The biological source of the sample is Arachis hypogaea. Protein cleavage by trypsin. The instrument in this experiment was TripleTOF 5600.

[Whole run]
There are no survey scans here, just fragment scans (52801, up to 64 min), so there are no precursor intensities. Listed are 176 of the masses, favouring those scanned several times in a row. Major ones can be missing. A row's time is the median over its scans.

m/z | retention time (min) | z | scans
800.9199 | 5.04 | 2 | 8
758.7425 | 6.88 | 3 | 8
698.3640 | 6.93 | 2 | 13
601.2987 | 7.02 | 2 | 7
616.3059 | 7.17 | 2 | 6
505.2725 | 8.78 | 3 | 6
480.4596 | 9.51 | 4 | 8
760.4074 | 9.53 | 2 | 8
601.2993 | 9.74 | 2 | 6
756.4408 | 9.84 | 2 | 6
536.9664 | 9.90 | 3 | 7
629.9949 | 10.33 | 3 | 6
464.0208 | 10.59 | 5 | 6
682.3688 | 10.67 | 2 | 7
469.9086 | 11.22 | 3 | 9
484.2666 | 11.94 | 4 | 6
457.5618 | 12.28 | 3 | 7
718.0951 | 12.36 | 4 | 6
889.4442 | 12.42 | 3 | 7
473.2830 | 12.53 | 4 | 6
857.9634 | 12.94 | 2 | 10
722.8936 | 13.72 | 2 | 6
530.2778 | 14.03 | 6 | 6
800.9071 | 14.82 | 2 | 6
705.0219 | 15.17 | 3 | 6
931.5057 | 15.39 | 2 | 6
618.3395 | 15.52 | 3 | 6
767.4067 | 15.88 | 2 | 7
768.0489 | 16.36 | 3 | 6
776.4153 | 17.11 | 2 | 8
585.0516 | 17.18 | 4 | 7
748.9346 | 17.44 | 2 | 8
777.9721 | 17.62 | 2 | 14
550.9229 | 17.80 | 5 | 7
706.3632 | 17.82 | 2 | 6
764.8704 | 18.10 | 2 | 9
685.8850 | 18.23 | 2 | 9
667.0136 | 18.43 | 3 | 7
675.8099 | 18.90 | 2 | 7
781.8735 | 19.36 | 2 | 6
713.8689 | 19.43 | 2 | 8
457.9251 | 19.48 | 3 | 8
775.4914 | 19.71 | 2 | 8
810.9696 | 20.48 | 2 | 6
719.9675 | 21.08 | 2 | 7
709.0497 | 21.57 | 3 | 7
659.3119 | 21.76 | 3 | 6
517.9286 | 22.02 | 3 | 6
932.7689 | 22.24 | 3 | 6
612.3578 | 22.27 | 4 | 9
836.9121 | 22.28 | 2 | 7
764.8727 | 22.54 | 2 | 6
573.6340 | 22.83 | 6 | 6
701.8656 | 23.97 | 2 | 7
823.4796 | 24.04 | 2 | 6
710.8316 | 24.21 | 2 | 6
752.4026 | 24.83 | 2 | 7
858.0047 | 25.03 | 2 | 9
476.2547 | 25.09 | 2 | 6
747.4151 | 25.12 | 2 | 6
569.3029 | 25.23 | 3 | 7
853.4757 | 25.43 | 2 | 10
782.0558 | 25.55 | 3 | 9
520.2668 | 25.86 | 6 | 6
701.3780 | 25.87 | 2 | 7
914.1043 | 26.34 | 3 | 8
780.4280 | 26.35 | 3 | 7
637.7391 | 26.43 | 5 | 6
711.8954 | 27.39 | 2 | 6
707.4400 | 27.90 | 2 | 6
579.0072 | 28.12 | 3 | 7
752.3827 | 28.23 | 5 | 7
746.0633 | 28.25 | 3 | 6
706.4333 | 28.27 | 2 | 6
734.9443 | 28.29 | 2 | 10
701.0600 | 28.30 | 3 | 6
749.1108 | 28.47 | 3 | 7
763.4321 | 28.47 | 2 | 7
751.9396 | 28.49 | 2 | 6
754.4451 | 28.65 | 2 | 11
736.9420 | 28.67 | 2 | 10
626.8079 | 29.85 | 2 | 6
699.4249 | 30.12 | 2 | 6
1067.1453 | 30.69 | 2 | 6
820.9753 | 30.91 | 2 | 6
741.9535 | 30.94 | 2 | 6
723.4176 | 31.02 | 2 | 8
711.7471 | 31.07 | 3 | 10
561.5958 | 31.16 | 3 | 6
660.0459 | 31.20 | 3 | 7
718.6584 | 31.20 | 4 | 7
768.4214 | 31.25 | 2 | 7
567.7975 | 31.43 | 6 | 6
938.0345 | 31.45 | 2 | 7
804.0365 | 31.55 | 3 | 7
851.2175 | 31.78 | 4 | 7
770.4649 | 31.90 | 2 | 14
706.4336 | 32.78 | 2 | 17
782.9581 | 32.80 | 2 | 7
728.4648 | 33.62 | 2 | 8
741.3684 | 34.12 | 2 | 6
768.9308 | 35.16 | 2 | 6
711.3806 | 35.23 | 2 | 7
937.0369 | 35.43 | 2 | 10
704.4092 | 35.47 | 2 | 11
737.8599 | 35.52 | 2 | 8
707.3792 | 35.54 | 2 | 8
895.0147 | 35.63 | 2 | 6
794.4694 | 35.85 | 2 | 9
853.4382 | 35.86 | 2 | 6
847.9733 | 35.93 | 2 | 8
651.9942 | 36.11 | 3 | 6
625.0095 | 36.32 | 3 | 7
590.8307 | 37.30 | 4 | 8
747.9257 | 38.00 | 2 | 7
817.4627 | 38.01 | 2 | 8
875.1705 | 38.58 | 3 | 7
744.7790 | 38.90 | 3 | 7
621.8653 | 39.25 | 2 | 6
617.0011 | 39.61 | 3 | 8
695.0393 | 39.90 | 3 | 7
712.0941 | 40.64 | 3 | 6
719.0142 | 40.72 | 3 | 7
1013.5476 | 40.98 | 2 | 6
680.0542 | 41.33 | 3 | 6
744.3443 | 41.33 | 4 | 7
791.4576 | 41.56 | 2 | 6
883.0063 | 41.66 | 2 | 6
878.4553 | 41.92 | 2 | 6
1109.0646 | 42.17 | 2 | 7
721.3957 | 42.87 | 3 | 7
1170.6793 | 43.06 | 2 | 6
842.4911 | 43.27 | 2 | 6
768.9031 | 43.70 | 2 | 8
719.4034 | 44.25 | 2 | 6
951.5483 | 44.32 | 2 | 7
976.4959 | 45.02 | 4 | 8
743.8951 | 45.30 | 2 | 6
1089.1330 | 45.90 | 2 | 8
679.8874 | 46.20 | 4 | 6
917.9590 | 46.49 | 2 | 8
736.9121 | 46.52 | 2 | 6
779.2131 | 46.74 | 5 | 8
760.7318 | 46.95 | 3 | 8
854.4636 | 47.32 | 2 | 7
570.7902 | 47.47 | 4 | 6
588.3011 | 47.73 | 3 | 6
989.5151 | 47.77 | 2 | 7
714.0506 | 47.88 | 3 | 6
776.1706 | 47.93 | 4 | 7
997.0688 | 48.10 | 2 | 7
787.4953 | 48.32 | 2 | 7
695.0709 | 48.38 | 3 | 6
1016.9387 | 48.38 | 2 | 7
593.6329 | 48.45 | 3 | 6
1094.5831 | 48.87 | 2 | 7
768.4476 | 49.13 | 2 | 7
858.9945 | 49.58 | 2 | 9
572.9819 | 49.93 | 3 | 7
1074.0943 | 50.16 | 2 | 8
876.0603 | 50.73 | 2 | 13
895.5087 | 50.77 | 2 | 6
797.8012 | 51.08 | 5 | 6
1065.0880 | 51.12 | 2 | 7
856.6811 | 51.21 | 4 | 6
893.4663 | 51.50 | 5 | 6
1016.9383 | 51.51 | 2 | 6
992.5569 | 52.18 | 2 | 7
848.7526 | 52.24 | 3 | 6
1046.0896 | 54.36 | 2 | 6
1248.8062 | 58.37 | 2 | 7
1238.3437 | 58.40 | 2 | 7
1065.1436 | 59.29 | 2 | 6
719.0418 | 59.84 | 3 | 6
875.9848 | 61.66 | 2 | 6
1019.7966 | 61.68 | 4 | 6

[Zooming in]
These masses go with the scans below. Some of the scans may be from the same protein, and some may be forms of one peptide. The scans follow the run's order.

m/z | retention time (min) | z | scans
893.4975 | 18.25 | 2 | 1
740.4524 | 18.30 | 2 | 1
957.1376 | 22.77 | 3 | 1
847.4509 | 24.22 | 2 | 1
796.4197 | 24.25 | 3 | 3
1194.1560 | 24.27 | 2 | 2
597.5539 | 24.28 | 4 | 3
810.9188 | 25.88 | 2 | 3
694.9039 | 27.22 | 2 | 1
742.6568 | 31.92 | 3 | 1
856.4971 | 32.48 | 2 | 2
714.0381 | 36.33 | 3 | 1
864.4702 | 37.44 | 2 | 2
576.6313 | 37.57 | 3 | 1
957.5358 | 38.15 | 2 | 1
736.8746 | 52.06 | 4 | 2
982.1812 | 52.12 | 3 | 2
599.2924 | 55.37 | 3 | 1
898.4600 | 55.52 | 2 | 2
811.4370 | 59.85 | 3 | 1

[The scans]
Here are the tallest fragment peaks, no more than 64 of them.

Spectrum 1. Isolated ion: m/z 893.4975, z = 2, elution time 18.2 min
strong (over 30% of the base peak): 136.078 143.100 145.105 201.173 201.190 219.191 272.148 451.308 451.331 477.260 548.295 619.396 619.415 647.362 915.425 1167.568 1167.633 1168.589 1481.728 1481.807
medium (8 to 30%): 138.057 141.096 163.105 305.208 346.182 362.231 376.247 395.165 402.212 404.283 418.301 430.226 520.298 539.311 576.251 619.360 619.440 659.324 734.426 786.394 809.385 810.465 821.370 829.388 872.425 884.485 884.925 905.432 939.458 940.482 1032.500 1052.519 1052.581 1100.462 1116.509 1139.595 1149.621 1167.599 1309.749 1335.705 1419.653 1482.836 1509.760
Sequence: (itraq8)-GDAVYEIDPAK(itraq8) - very high, 99%
Source protein: NmrA-like domain-containing protein (Ahy_Scaffold1g106741, A0A444WRT8)
Assignments: 619.415 is y3, 477.260 is b2, 647.362 is b4, 548.295 is b3, 136.078 is imm Y, 451.308 is y1, 1167.568 is b8, 362.231 is b1, 1309.749 is y9, 305.208 is tag ion, 939.458 is b6, 884.485 is precursor-H2O++, 520.298 is a3, 734.426 is y4, 1139.595 is y7

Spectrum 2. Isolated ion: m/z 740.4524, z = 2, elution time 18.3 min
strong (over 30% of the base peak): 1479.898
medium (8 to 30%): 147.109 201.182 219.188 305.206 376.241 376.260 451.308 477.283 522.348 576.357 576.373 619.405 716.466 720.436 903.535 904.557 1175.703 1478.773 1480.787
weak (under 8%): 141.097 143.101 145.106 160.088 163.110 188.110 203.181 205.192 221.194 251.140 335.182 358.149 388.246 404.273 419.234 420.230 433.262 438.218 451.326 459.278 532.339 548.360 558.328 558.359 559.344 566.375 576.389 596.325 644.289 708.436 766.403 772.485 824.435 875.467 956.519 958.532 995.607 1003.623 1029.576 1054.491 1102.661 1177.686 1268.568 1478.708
Sequence: (itraq8)-ATVPVWAK(itraq8) - very high, 98%
Source protein: dihydropyrimidine dehydrogenase (NADP(+)) (Ahy_A05g022739, A0A445D1B7)
Assignments: 904.557 is y5, 522.348 is y2, 576.373 is b3, 558.359 is b3-H2O, 708.436 is y3, 548.360 is a3, 459.278 is b2-H2O, 772.485 is b5, 451.326 is y1, 1003.623 is y6

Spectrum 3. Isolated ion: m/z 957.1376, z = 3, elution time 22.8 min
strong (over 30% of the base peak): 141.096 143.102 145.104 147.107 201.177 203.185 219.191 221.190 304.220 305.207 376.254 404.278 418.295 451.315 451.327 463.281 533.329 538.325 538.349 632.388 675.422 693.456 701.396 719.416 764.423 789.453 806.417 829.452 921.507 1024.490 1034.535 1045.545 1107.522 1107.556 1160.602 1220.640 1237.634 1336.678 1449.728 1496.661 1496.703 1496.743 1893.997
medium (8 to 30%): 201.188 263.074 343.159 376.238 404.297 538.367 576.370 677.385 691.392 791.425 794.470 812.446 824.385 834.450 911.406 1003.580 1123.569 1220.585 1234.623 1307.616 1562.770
Sequence: (itraq8)-VEVSDSGELNNLM(ox)DSEQYSK(itraq8) selected as M+1 - low, 60% / (itraq8)-VEVSDSGELNN(deam)LM(ox)DSEQYSK(itraq8) - very low, 15% / (itraq8)-VEVSDSGELN(deam)NLM(ox)DSEQYSK(itraq8) - very low, 10%
Source protein: Glycine cleavage system H protein (Ahy_A04g020187, A0A445DHE6)
Assignments (best match): 404.278 is b1, 451.315 is y1, 538.349 is y2, 632.388 is b3, 1220.640 is b9, 719.416 is b4, 1107.556 is b8, 1045.545 is y6, 533.329 is b2, 1307.616 is y8, 834.450 is b5, 812.446 is y4-NH3

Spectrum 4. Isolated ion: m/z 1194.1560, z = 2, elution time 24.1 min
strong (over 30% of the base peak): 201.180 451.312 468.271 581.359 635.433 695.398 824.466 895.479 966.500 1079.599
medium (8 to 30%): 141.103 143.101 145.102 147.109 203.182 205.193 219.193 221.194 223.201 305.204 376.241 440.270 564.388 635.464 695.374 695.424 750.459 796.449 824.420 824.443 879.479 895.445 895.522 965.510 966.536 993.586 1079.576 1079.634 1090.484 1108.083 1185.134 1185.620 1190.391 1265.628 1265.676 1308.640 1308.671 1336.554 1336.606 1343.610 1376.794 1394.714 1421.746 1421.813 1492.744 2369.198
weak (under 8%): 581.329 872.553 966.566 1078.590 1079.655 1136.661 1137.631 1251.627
Sequence: (itraq8)-YLNEAALGEENEDAIK(itraq8) - very high, 99%
Source protein: Ribulose bisphosphate carboxylase/oxygenase activase, chloroplastic (Ahy_A02g007075, A0A445EBQ2)
Assignments: 468.271 is b1, 451.312 is y1, 1079.599 is b7, 895.479 is b5, 635.433 is y3, 581.359 is b2, 695.398 is b3, 1308.671 is y9, 824.443 is b4, 1421.746 is y10, 1265.676 is b9, 966.536 is b6, 1185.134 is precursor-H2O++, 1185.620 is precursor-NH3++, 796.449 is a4, 750.459 is y4, 895.445 is y14-NH3++, 1394.714 is b10, 1251.627 is y8

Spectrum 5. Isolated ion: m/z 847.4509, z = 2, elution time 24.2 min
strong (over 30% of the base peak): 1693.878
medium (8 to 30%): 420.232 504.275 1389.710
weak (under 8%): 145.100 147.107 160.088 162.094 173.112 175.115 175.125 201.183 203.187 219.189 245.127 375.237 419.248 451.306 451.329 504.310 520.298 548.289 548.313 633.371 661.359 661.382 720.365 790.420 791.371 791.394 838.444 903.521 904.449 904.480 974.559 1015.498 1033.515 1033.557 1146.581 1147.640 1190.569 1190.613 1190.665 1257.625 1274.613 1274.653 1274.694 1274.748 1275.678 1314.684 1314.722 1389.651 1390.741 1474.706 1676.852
Sequence: (itraq8)-DQLELATDELSR - very high, 99%
Source protein: MAR-binding filament-like protein (Ahy_A07g037363, A0A445CII2)
Assignments: 1693.878 is precursor, 504.275 is y4, 420.232 is b1, 790.420 is b4, 375.237 is y3, 1274.653 is y11, 1146.581 is y10, 548.289 is b2, 791.394 is y7, 903.521 is b5, 720.365 is y6, 661.382 is b3, 838.444 is precursor-H2O++, 1033.515 is y9, 1257.625 is y11-NH3, 904.480 is y8, 974.559 is b6, 245.127 is y2-NH3, 520.298 is a2, 1190.613 is b8, 1015.498 is y9-H2O

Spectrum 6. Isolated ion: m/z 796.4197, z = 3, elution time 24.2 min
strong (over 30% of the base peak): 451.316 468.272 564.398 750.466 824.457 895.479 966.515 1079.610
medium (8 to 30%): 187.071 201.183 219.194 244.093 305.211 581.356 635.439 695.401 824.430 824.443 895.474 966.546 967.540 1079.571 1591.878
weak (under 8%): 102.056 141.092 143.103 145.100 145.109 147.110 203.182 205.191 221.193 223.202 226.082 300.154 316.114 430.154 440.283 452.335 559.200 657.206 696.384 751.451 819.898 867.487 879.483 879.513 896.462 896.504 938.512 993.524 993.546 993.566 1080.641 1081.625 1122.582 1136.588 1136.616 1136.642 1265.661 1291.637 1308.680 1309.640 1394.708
The same neutral mass as scan 4, in a different charge state and at about the same time. The peaks in common include scan 4's b5, b6, b7, b9, b10, y1, y3 and y4.
Sequence: (itraq8)-YLNEAALGEENEDAIK(itraq8) - very high, 99%
Source protein: Ribulose bisphosphate carboxylase/oxygenase activase, chloroplastic (Ahy_A02g007075, A0A445EBQ2)
Assignments: 966.515 is b6, 451.316 is y1, 895.479 is b5, 468.272 is b1, 564.398 is y2, 1079.610 is b7, 750.466 is y4, 635.439 is y3, 695.401 is b3, 581.356 is b2, 824.443 is b4, 244.093 is int. NE, 305.211 is tag ion, 187.071 is int. GE, 879.513 is y5, 226.082 is int. NE-H2O, 993.546 is y6, 1136.616 is b8, 316.114 is int. GEE, 1265.661 is b9, 440.283 is a1, 430.154 is int. GEEN, 1122.582 is y7, 1394.708 is b10, 867.487 is a5, 102.056 is imm E, 1291.637 is y9-NH3, 300.154 is int. LGE

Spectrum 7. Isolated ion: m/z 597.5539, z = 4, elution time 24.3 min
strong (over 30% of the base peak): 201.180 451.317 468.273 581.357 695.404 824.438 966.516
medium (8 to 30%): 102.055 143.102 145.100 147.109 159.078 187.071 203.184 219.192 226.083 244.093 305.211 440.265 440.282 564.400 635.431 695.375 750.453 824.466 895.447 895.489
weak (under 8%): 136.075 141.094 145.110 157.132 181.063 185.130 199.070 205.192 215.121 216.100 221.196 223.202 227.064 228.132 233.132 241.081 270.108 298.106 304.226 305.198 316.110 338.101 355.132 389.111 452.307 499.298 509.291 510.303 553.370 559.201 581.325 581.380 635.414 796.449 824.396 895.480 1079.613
Same neutral mass as scan 6, at another charge and at about the same time. The peaks in common include scan 6's b4, b5, b6, b7, y1, y2, y3 and y4.
Sequence: (itraq8)-YLNEAALGEENEDAIK(itraq8) - very high, 99%
Source protein: Ribulose bisphosphate carboxylase/oxygenase activase, chloroplastic (Ahy_A02g007075, A0A445EBQ2)
Assignments: 451.317 is y1, 468.273 is b1, 824.438 is b4, 695.404 is b3, 966.516 is b6, 581.357 is b2, 564.400 is y2, 244.093 is int. NE, 226.083 is int. NE-H2O, 305.211 is tag ion, 187.071 is int. GE, 440.282 is a1, 440.265 is y5++, 750.453 is y4, 635.431 is y3, 895.447 is y14-NH3++, 102.055 is imm E, 157.132 is int. AL-CO, 796.449 is a4, 136.075 is imm Y, 895.480 is b5, 1079.613 is b7, 316.110 is int. GEE, 228.132 is int. LN, 185.130 is int. AL, 553.370 is a2

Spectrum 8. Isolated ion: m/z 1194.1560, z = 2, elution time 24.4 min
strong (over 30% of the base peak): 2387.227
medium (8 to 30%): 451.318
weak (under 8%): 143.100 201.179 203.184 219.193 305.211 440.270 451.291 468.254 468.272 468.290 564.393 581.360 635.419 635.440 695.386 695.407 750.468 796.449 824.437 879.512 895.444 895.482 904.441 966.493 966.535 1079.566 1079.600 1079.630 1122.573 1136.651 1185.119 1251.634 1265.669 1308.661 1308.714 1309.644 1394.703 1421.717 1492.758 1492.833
Same precursor as scan 4 and at about the same time. The peaks in common include scan 4's b9, b10, y1, y3, y4, y8, y9 and y10.
Sequence: (itraq8)-YLNEAALGEENEDAIK(itraq8) - very high, 99%
Source protein: Ribulose bisphosphate carboxylase/oxygenase activase, chloroplastic (Ahy_A02g007075, A0A445EBQ2)
Assignments: 451.318 is y1, 468.272 is b1, 824.437 is b4, 966.535 is b6, 1079.600 is b7, 1308.661 is y9, 895.482 is b5, 635.440 is y3, 581.360 is b2, 305.211 is tag ion, 564.393 is y2, 695.407 is b3, 1185.119 is precursor-H2O++, 1492.758 is y11, 1421.717 is y10, 1265.669 is b9, 895.444 is y14-NH3++, 1122.573 is y7, 750.468 is y4, 796.449 is a4, 1251.634 is y8, 879.512 is y5, 1394.703 is b10

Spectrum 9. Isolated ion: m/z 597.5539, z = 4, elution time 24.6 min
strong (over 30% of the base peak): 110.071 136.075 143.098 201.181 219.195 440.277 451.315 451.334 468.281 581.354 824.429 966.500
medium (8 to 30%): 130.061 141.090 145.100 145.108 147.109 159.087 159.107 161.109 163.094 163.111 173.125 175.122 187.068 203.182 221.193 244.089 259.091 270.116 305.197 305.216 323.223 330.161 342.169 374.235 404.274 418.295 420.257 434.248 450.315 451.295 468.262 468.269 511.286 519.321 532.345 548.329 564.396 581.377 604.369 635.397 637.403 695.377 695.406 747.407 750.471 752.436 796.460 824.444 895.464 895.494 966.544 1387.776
Same precursor as scan 7 and at about the same time. The peaks in common include scan 7's b1, b2, b3, b4, b5, y1, y2 and y4.
Sequence: (itraq8)-YLNEAALGEENEDAIK(itraq8) - very high, 99%
Source protein: Ribulose bisphosphate carboxylase/oxygenase activase, chloroplastic (Ahy_A02g007075, A0A445EBQ2)
Assignments: 451.315 is y1, 468.281 is b1, 581.354 is b2, 136.075 is imm Y, 440.277 is a1, 895.494 is b5, 564.396 is y2, 750.471 is y4, 695.406 is b3, 824.444 is b4

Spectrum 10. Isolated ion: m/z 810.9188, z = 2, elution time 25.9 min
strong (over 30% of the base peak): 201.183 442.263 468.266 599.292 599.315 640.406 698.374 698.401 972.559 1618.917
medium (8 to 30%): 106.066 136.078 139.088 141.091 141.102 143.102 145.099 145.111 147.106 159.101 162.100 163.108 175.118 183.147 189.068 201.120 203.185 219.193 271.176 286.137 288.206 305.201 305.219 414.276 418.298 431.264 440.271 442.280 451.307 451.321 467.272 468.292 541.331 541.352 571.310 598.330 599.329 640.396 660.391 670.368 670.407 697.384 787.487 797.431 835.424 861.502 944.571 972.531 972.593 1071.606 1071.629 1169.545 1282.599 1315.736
Sequence: no reliable match

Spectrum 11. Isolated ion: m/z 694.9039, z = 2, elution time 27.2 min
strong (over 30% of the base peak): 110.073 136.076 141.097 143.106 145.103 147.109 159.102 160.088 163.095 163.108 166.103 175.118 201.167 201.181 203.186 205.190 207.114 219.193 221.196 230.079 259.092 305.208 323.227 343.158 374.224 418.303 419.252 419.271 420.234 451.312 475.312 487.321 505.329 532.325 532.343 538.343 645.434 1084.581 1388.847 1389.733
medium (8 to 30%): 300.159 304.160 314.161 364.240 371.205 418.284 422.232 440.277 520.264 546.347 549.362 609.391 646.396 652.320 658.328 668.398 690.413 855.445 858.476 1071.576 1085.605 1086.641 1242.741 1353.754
Sequence: (itraq8)-NLLQEIAQR - moderate, 80%
Source protein: DRBM domain-containing protein (Ahy_A03g016873, A0A445E4S7), if the peptide is right
Assignments: 532.343 is b2, 419.252 is b1, 175.118 is y1, 420.234 is y7-H2O++, 300.159 is y5-NH3++, 1086.641 is b7

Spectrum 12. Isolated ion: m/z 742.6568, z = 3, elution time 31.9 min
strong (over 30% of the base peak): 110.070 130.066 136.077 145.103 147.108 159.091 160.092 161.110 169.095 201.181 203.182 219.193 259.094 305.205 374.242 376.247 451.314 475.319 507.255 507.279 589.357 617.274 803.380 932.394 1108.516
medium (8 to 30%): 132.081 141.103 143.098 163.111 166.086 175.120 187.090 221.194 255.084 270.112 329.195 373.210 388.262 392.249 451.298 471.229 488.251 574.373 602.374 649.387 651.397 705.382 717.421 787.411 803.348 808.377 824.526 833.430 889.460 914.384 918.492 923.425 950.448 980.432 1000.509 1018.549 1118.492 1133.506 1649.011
Sequence: (itraq8)-SDWDDGQWEWEDTPR - very high, 99%
Source protein: RNA helicase (Ahy_A08g039075, A0A445BV62)
Assignments: 159.091 is imm W, 507.279 is b2, 803.380 is y6, 932.394 is y7, 392.249 is b1, 808.377 is b4, 923.425 is b5, 488.251 is y4, 980.432 is b6, 175.120 is y1, 914.384 is y7-H2O, 1118.492 is y8, 471.229 is y4-NH3

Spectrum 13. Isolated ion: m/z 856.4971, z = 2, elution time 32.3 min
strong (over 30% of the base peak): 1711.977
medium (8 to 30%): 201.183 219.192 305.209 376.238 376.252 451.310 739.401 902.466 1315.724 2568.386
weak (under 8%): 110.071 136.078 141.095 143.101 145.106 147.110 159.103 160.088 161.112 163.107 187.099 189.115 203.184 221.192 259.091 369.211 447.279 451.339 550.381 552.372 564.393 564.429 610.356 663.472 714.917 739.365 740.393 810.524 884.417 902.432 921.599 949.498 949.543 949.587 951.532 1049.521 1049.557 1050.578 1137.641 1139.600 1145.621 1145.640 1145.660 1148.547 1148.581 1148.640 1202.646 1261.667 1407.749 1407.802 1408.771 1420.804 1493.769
Sequence: (itraq8)-AAYEYFVLK(itraq8) - very high, 99%
Source protein: Beta-hexosaminidase (Ahy_B09g099560, A0A444XU92)
Assignments: 1711.977 is precursor, 376.252 is b1, 451.310 is y1, 739.401 is b4, 305.209 is tag ion, 902.466 is b5, 1049.521 is b6, 610.356 is b3, 447.279 is b2, 564.393 is y2, 663.472 is y3, 1148.581 is b7, 136.078 is imm Y, 1261.667 is b8, 810.524 is y4

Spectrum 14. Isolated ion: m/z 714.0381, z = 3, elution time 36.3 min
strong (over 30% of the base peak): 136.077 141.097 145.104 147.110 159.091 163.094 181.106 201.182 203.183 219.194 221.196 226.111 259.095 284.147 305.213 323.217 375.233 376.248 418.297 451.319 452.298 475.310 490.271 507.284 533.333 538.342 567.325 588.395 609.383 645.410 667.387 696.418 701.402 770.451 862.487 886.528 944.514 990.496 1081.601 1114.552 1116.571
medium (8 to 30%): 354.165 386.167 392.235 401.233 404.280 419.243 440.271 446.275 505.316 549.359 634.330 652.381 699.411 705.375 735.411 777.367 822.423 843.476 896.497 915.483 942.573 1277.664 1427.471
Sequence: (itraq8)-IGLNLC(cam)NHFDNSK(itraq8) - low, 50%
Source protein: Protein FAR1-RELATED SEQUENCE (Ahy_B07g086368, A0A444Y9H0), if the peptide is right
Assignments: 451.319 is y1, 538.342 is y2, 475.310 is b2, 418.297 is b1, 588.395 is b3, 652.381 is y3

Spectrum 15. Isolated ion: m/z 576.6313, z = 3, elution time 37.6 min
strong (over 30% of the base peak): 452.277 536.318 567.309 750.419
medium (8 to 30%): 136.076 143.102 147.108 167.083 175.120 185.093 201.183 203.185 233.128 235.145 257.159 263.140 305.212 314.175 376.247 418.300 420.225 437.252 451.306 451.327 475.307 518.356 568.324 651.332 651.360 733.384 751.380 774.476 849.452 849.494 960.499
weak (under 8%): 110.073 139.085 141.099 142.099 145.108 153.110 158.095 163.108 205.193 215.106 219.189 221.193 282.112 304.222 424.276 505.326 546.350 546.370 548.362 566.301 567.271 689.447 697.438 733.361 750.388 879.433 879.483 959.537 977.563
Sequence: (itraq8)-FDPSQVVDVYVR - very high, 99%
Source protein: 60S ribosomal protein L12 (Ahy_A08g039308, A0A445BVX4)
Assignments: 567.309 is b2, 536.318 is y4, 452.277 is b1, 750.419 is y6, 136.076 is imm Y, 175.120 is y1, 437.252 is y3, 849.494 is y7, 235.145 is int. VY-CO, 305.212 is tag ion, 257.159 is y2-NH3, 185.093 is int. PS, 733.384 is b4-H2O, 420.225 is y3-NH3, 263.140 is int. VY, 960.499 is b6-H2O, 167.083 is int. PS-H2O, 751.380 is b4, 158.095 is y1-NH3, 959.537 is y8-H2O

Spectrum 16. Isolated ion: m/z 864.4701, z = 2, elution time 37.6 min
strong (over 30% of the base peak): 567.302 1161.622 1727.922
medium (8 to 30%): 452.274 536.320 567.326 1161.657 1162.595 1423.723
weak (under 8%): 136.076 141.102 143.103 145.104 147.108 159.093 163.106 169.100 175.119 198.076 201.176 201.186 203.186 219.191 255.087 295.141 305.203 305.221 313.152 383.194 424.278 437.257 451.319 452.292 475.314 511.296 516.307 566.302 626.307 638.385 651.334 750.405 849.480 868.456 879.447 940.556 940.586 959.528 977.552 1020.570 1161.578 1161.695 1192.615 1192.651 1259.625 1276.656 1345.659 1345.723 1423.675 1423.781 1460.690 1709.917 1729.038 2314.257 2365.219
Same neutral mass as scan 15, at another charge and at about the same time. The peaks in common include that scan's b1, b2, y1, y3, y4, y6 and y7.
Sequence: (itraq8)-FDPSQVVDVYVR - very high, 99%
Source protein: 60S ribosomal protein L12 (Ahy_A08g039308, A0A445BVX4)
Assignments: 1727.922 is precursor, 1161.622 is y10, 567.302 is b2, 536.320 is y4, 452.274 is b1, 1276.656 is y11, 175.119 is y1, 1192.615 is b8, 437.257 is y3, 136.076 is imm Y, 424.278 is a1, 750.405 is y6, 849.480 is y7, 977.552 is y8, 313.152 is int. PSQ, 879.447 is b5, 959.528 is y8-H2O, 295.141 is int. PSQ-H2O, 651.334 is y5, 1259.625 is y11-NH3

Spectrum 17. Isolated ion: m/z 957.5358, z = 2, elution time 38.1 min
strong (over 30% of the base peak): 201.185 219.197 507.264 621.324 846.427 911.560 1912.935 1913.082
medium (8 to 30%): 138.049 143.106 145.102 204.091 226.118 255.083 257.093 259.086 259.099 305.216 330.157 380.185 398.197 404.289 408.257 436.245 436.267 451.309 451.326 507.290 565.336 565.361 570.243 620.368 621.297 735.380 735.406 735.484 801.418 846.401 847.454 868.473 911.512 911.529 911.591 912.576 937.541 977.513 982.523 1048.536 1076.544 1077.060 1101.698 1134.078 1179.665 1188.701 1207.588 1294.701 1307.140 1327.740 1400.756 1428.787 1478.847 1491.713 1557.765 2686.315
Sequence: (itraq8)-MAIDLEAMGIGGK(itraq8) - very high, 99%
Source protein: Vacuolar membrane protease (Ahy_B09g099045, A0A444XSU3)
Assignments: 507.290 is b2, 735.406 is b4, 1179.665 is y9, 565.361 is y3, 436.245 is b1, 451.326 is y1, 620.368 is b3, 977.513 is b6, 1294.701 is y10, 1478.847 is y12, 408.257 is a1, 937.541 is y7

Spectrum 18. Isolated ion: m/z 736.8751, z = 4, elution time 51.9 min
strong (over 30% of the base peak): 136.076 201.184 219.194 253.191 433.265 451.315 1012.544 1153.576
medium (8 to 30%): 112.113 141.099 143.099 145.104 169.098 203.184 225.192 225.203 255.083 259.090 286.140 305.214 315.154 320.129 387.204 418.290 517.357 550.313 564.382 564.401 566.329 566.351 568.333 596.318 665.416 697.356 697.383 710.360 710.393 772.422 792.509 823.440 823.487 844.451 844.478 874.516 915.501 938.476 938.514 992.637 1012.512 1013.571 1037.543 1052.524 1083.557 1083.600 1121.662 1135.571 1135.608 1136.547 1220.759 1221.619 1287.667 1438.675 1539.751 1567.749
Sequence: (itraq8)-QYNLDNTIDGFYIAPAFMDK(itraq8) - very high, 99%
Source protein: Ribulose bisphosphate carboxylase/oxygenase activase, chloroplastic (Ahy_A02g007075, A0A445EBQ2)
Assignments: 451.315 is y1, 1012.544 is y6, 136.076 is imm Y, 433.265 is b1, 1153.576 is b7, 697.383 is y3, 169.098 is int. AP, 566.351 is y2, 844.451 is y4, 1052.524 is b6, 938.476 is b5, 568.333 is a2, 1135.571 is b7-H2O, 1136.547 is b7-NH3, 915.501 is y5, 387.204 is int. APAF, 1567.749 is b11-H2O, 286.140 is int. IDG, 305.214 is tag ion, 1083.600 is y7

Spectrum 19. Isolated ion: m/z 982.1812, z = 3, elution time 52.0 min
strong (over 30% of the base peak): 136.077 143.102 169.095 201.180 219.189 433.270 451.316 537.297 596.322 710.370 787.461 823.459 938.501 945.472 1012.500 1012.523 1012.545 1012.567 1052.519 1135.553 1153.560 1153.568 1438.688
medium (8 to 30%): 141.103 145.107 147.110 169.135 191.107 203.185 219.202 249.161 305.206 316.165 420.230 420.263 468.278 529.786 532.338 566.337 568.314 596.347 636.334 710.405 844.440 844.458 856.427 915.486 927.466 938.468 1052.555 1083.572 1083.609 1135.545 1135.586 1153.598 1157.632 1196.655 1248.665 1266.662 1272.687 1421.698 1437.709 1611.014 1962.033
Same neutral mass as scan 18, in a different charge state and at about the same time. The peaks in common include that scan's b1, b6, b7, y1, y2, y4, y5 and y6.
Sequence: (itraq8)-QYNLDNTIDGFYIAPAFMDK(itraq8) - very high, 99%
Source protein: Ribulose bisphosphate carboxylase/oxygenase activase, chloroplastic (Ahy_A02g007075, A0A445EBQ2)
Assignments: 433.270 is b1, 451.316 is y1, 1012.545 is y6, 1153.568 is b7, 136.077 is imm Y, 169.095 is int. AP, 1135.553 is b7-H2O, 823.459 is b4, 1438.688 is b10, 938.501 is b5, 1052.519 is b6, 710.370 is b3, 596.322 is b2, 316.165 is int. PAF, 141.103 is int. AP-CO, 1266.662 is b8, 566.337 is y2, 938.468 is y14-NH3++, 844.458 is y4, 1421.698 is b10-NH3, 915.486 is y5, 1196.655 is y8, 1083.572 is y7, 1248.665 is b8-H2O

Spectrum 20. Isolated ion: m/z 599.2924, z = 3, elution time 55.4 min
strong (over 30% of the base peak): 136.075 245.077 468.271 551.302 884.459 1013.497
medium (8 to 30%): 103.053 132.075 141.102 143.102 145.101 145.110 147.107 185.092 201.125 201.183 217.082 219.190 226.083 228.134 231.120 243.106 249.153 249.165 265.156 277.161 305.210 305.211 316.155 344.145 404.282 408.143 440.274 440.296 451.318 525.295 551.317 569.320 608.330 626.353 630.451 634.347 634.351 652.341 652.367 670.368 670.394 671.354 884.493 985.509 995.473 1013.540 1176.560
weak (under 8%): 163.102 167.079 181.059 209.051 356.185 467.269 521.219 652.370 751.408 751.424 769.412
Sequence: (itraq8)-YTTVDEYLNQFV - very high, 99%
Source protein: NmrA-like domain-containing protein (Ahy_Scaffold1g106741, A0A444WRT8)
Assignments: 468.271 is b1, 136.075 is imm Y, 884.459 is b5, 1013.497 is b6, 652.367 is b3-H2O, 670.368 is b3, 551.317 is b2-H2O, 569.320 is b2, 1176.560 is b7, 305.210 is tag ion, 440.274 is a1, 985.509 is a6, 344.145 is int. VDE, 265.156 is y2, 995.473 is b6-H2O, 521.219 is int. DEYL, 751.424 is b4-H2O

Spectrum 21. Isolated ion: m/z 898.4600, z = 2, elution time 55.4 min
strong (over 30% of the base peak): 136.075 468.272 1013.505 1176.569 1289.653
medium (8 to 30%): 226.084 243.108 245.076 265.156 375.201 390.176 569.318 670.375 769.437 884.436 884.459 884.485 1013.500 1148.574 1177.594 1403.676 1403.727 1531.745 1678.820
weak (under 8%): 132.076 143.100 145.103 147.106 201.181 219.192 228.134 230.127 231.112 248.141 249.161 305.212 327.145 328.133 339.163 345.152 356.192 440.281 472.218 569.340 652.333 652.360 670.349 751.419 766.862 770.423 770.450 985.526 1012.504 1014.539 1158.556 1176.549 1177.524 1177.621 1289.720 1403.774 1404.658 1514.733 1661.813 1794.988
The same neutral mass as scan 20, in a different charge state and at about the same time. Shared peaks include scan 20's b1, b2, b3, b5, b6, b7 and y2.
Sequence: (itraq8)-YTTVDEYLNQFV - very high, 99%
Source protein: NmrA-like domain-containing protein (Ahy_Scaffold1g106741, A0A444WRT8)
Assignments: 1013.505 is b6, 1176.569 is b7, 1289.653 is b8, 136.075 is imm Y, 468.272 is b1, 769.437 is b4, 884.459 is b5, 1531.745 is b10, 243.108 is int. NQ, 1403.676 is b9, 670.375 is b3, 265.156 is y2, 1148.574 is a7, 569.318 is b2, 375.201 is y3-H2O, 1678.820 is b11, 245.076 is int. DE, 390.176 is int. NQF, 228.134 is int. LN, 356.192 is int. LNQ, 751.419 is b4-H2O, 652.360 is b3-H2O, 305.212 is tag ion, 440.281 is a1, 1514.733 is b10-NH3, 1158.556 is b7-H2O, 1661.813 is b11-NH3

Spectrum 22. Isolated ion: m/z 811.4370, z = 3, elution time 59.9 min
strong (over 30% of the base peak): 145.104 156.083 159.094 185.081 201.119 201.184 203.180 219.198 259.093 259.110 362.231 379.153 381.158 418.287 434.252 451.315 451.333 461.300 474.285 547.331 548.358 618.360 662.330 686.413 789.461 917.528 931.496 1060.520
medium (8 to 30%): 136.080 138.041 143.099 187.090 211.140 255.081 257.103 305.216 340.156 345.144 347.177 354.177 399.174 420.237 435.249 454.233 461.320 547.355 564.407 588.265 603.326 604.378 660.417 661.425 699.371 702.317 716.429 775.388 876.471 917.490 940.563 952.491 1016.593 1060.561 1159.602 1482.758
Sequence: (itraq8)-EILEQVQEVESQLEWLR - very high, 99%
Source protein: MATH domain-containing protein (Ahy_A08g040921, A0A445C128)
Assignments: 434.252 is b1, 789.461 is b4, 159.094 is imm W, 547.331 is b2, 474.285 is y3, 917.528 is b5, 931.496 is y7, 603.326 is y4, 660.417 is b3, 1060.561 is y8, 1159.602 is y9, 1016.593 is b6, 699.371 is y5-NH3

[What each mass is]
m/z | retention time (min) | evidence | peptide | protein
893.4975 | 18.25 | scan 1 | (itraq8)-GDAVYEIDPAK(itraq8) | NmrA-like domain-containing protein (A0A444WRT8)
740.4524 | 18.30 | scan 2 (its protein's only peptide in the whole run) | (itraq8)-ATVPVWAK(itraq8) | dihydropyrimidine dehydrogenase (NADP(+)) (A0A445D1B7) (rests on one peptide)
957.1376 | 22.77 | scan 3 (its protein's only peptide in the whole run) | (itraq8)-VEVSDSGELNNLM(ox)DSEQYSK(itraq8) selected as M+1 (modification uncertain) | Glycine cleavage system H protein (A0A445DHE6) (rests on one peptide)
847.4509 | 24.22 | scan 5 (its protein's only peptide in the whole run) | (itraq8)-DQLELATDELSR | MAR-binding filament-like protein (A0A445CII2) (rests on one peptide)
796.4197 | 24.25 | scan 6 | (itraq8)-YLNEAALGEENEDAIK(itraq8) | Ribulose bisphosphate carboxylase/oxygenase activase, chloroplastic (A0A445EBQ2)
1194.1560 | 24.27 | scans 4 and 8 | (itraq8)-YLNEAALGEENEDAIK(itraq8) | Ribulose bisphosphate carboxylase/oxygenase activase, chloroplastic (A0A445EBQ2)
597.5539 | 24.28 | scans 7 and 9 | (itraq8)-YLNEAALGEENEDAIK(itraq8) | Ribulose bisphosphate carboxylase/oxygenase activase, chloroplastic (A0A445EBQ2)
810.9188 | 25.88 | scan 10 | unknown | -
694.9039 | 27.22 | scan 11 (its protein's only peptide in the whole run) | (itraq8)-NLLQEIAQR (uncertain) | DRBM domain-containing protein (A0A445E4S7), if the peptide is right (rests on one peptide)
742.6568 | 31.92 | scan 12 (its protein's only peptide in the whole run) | (itraq8)-SDWDDGQWEWEDTPR | RNA helicase (A0A445BV62) (rests on one peptide)
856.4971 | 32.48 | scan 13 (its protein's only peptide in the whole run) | (itraq8)-AAYEYFVLK(itraq8) | Beta-hexosaminidase (A0A444XU92) (rests on one peptide)
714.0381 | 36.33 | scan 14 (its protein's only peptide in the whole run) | (itraq8)-IGLNLC(cam)NHFDNSK(itraq8) (uncertain) | Protein FAR1-RELATED SEQUENCE (A0A444Y9H0), if the peptide is right (rests on one peptide)
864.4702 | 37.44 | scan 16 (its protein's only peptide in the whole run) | (itraq8)-FDPSQVVDVYVR | 60S ribosomal protein L12 (A0A445BVX4) (rests on one peptide)
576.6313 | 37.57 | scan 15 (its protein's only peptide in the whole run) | (itraq8)-FDPSQVVDVYVR | 60S ribosomal protein L12 (A0A445BVX4) (rests on one peptide)
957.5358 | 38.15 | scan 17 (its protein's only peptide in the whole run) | (itraq8)-MAIDLEAMGIGGK(itraq8) | Vacuolar membrane protease (A0A444XSU3) (rests on one peptide)
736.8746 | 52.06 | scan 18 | (itraq8)-QYNLDNTIDGFYIAPAFMDK(itraq8) | Ribulose bisphosphate carboxylase/oxygenase activase, chloroplastic (A0A445EBQ2)
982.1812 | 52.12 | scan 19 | (itraq8)-QYNLDNTIDGFYIAPAFMDK(itraq8) | Ribulose bisphosphate carboxylase/oxygenase activase, chloroplastic (A0A445EBQ2)
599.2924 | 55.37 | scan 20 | (itraq8)-YTTVDEYLNQFV | NmrA-like domain-containing protein (A0A444WRT8)
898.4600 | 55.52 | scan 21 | (itraq8)-YTTVDEYLNQFV | NmrA-like domain-containing protein (A0A444WRT8)
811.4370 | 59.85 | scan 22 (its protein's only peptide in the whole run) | (itraq8)-EILEQVQEVESQLEWLR | MATH domain-containing protein (A0A445C128) (rests on one peptide)

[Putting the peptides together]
- Scans 1, 20 and 21: 2 peptides of NmrA-like domain-containing protein (Ahy_Scaffold1g106741, A0A444WRT8). These scans cover residues 284-294 and 307-318 of its 318 residues.
- Scans 4, 6, 7, 8, 9, 18 and 19: 2 peptides of Ribulose bisphosphate carboxylase/oxygenase activase, chloroplastic (Ahy_A02g007075, A0A445EBQ2). These scans cover residues 115-134 and 410-425 of its 468 residues.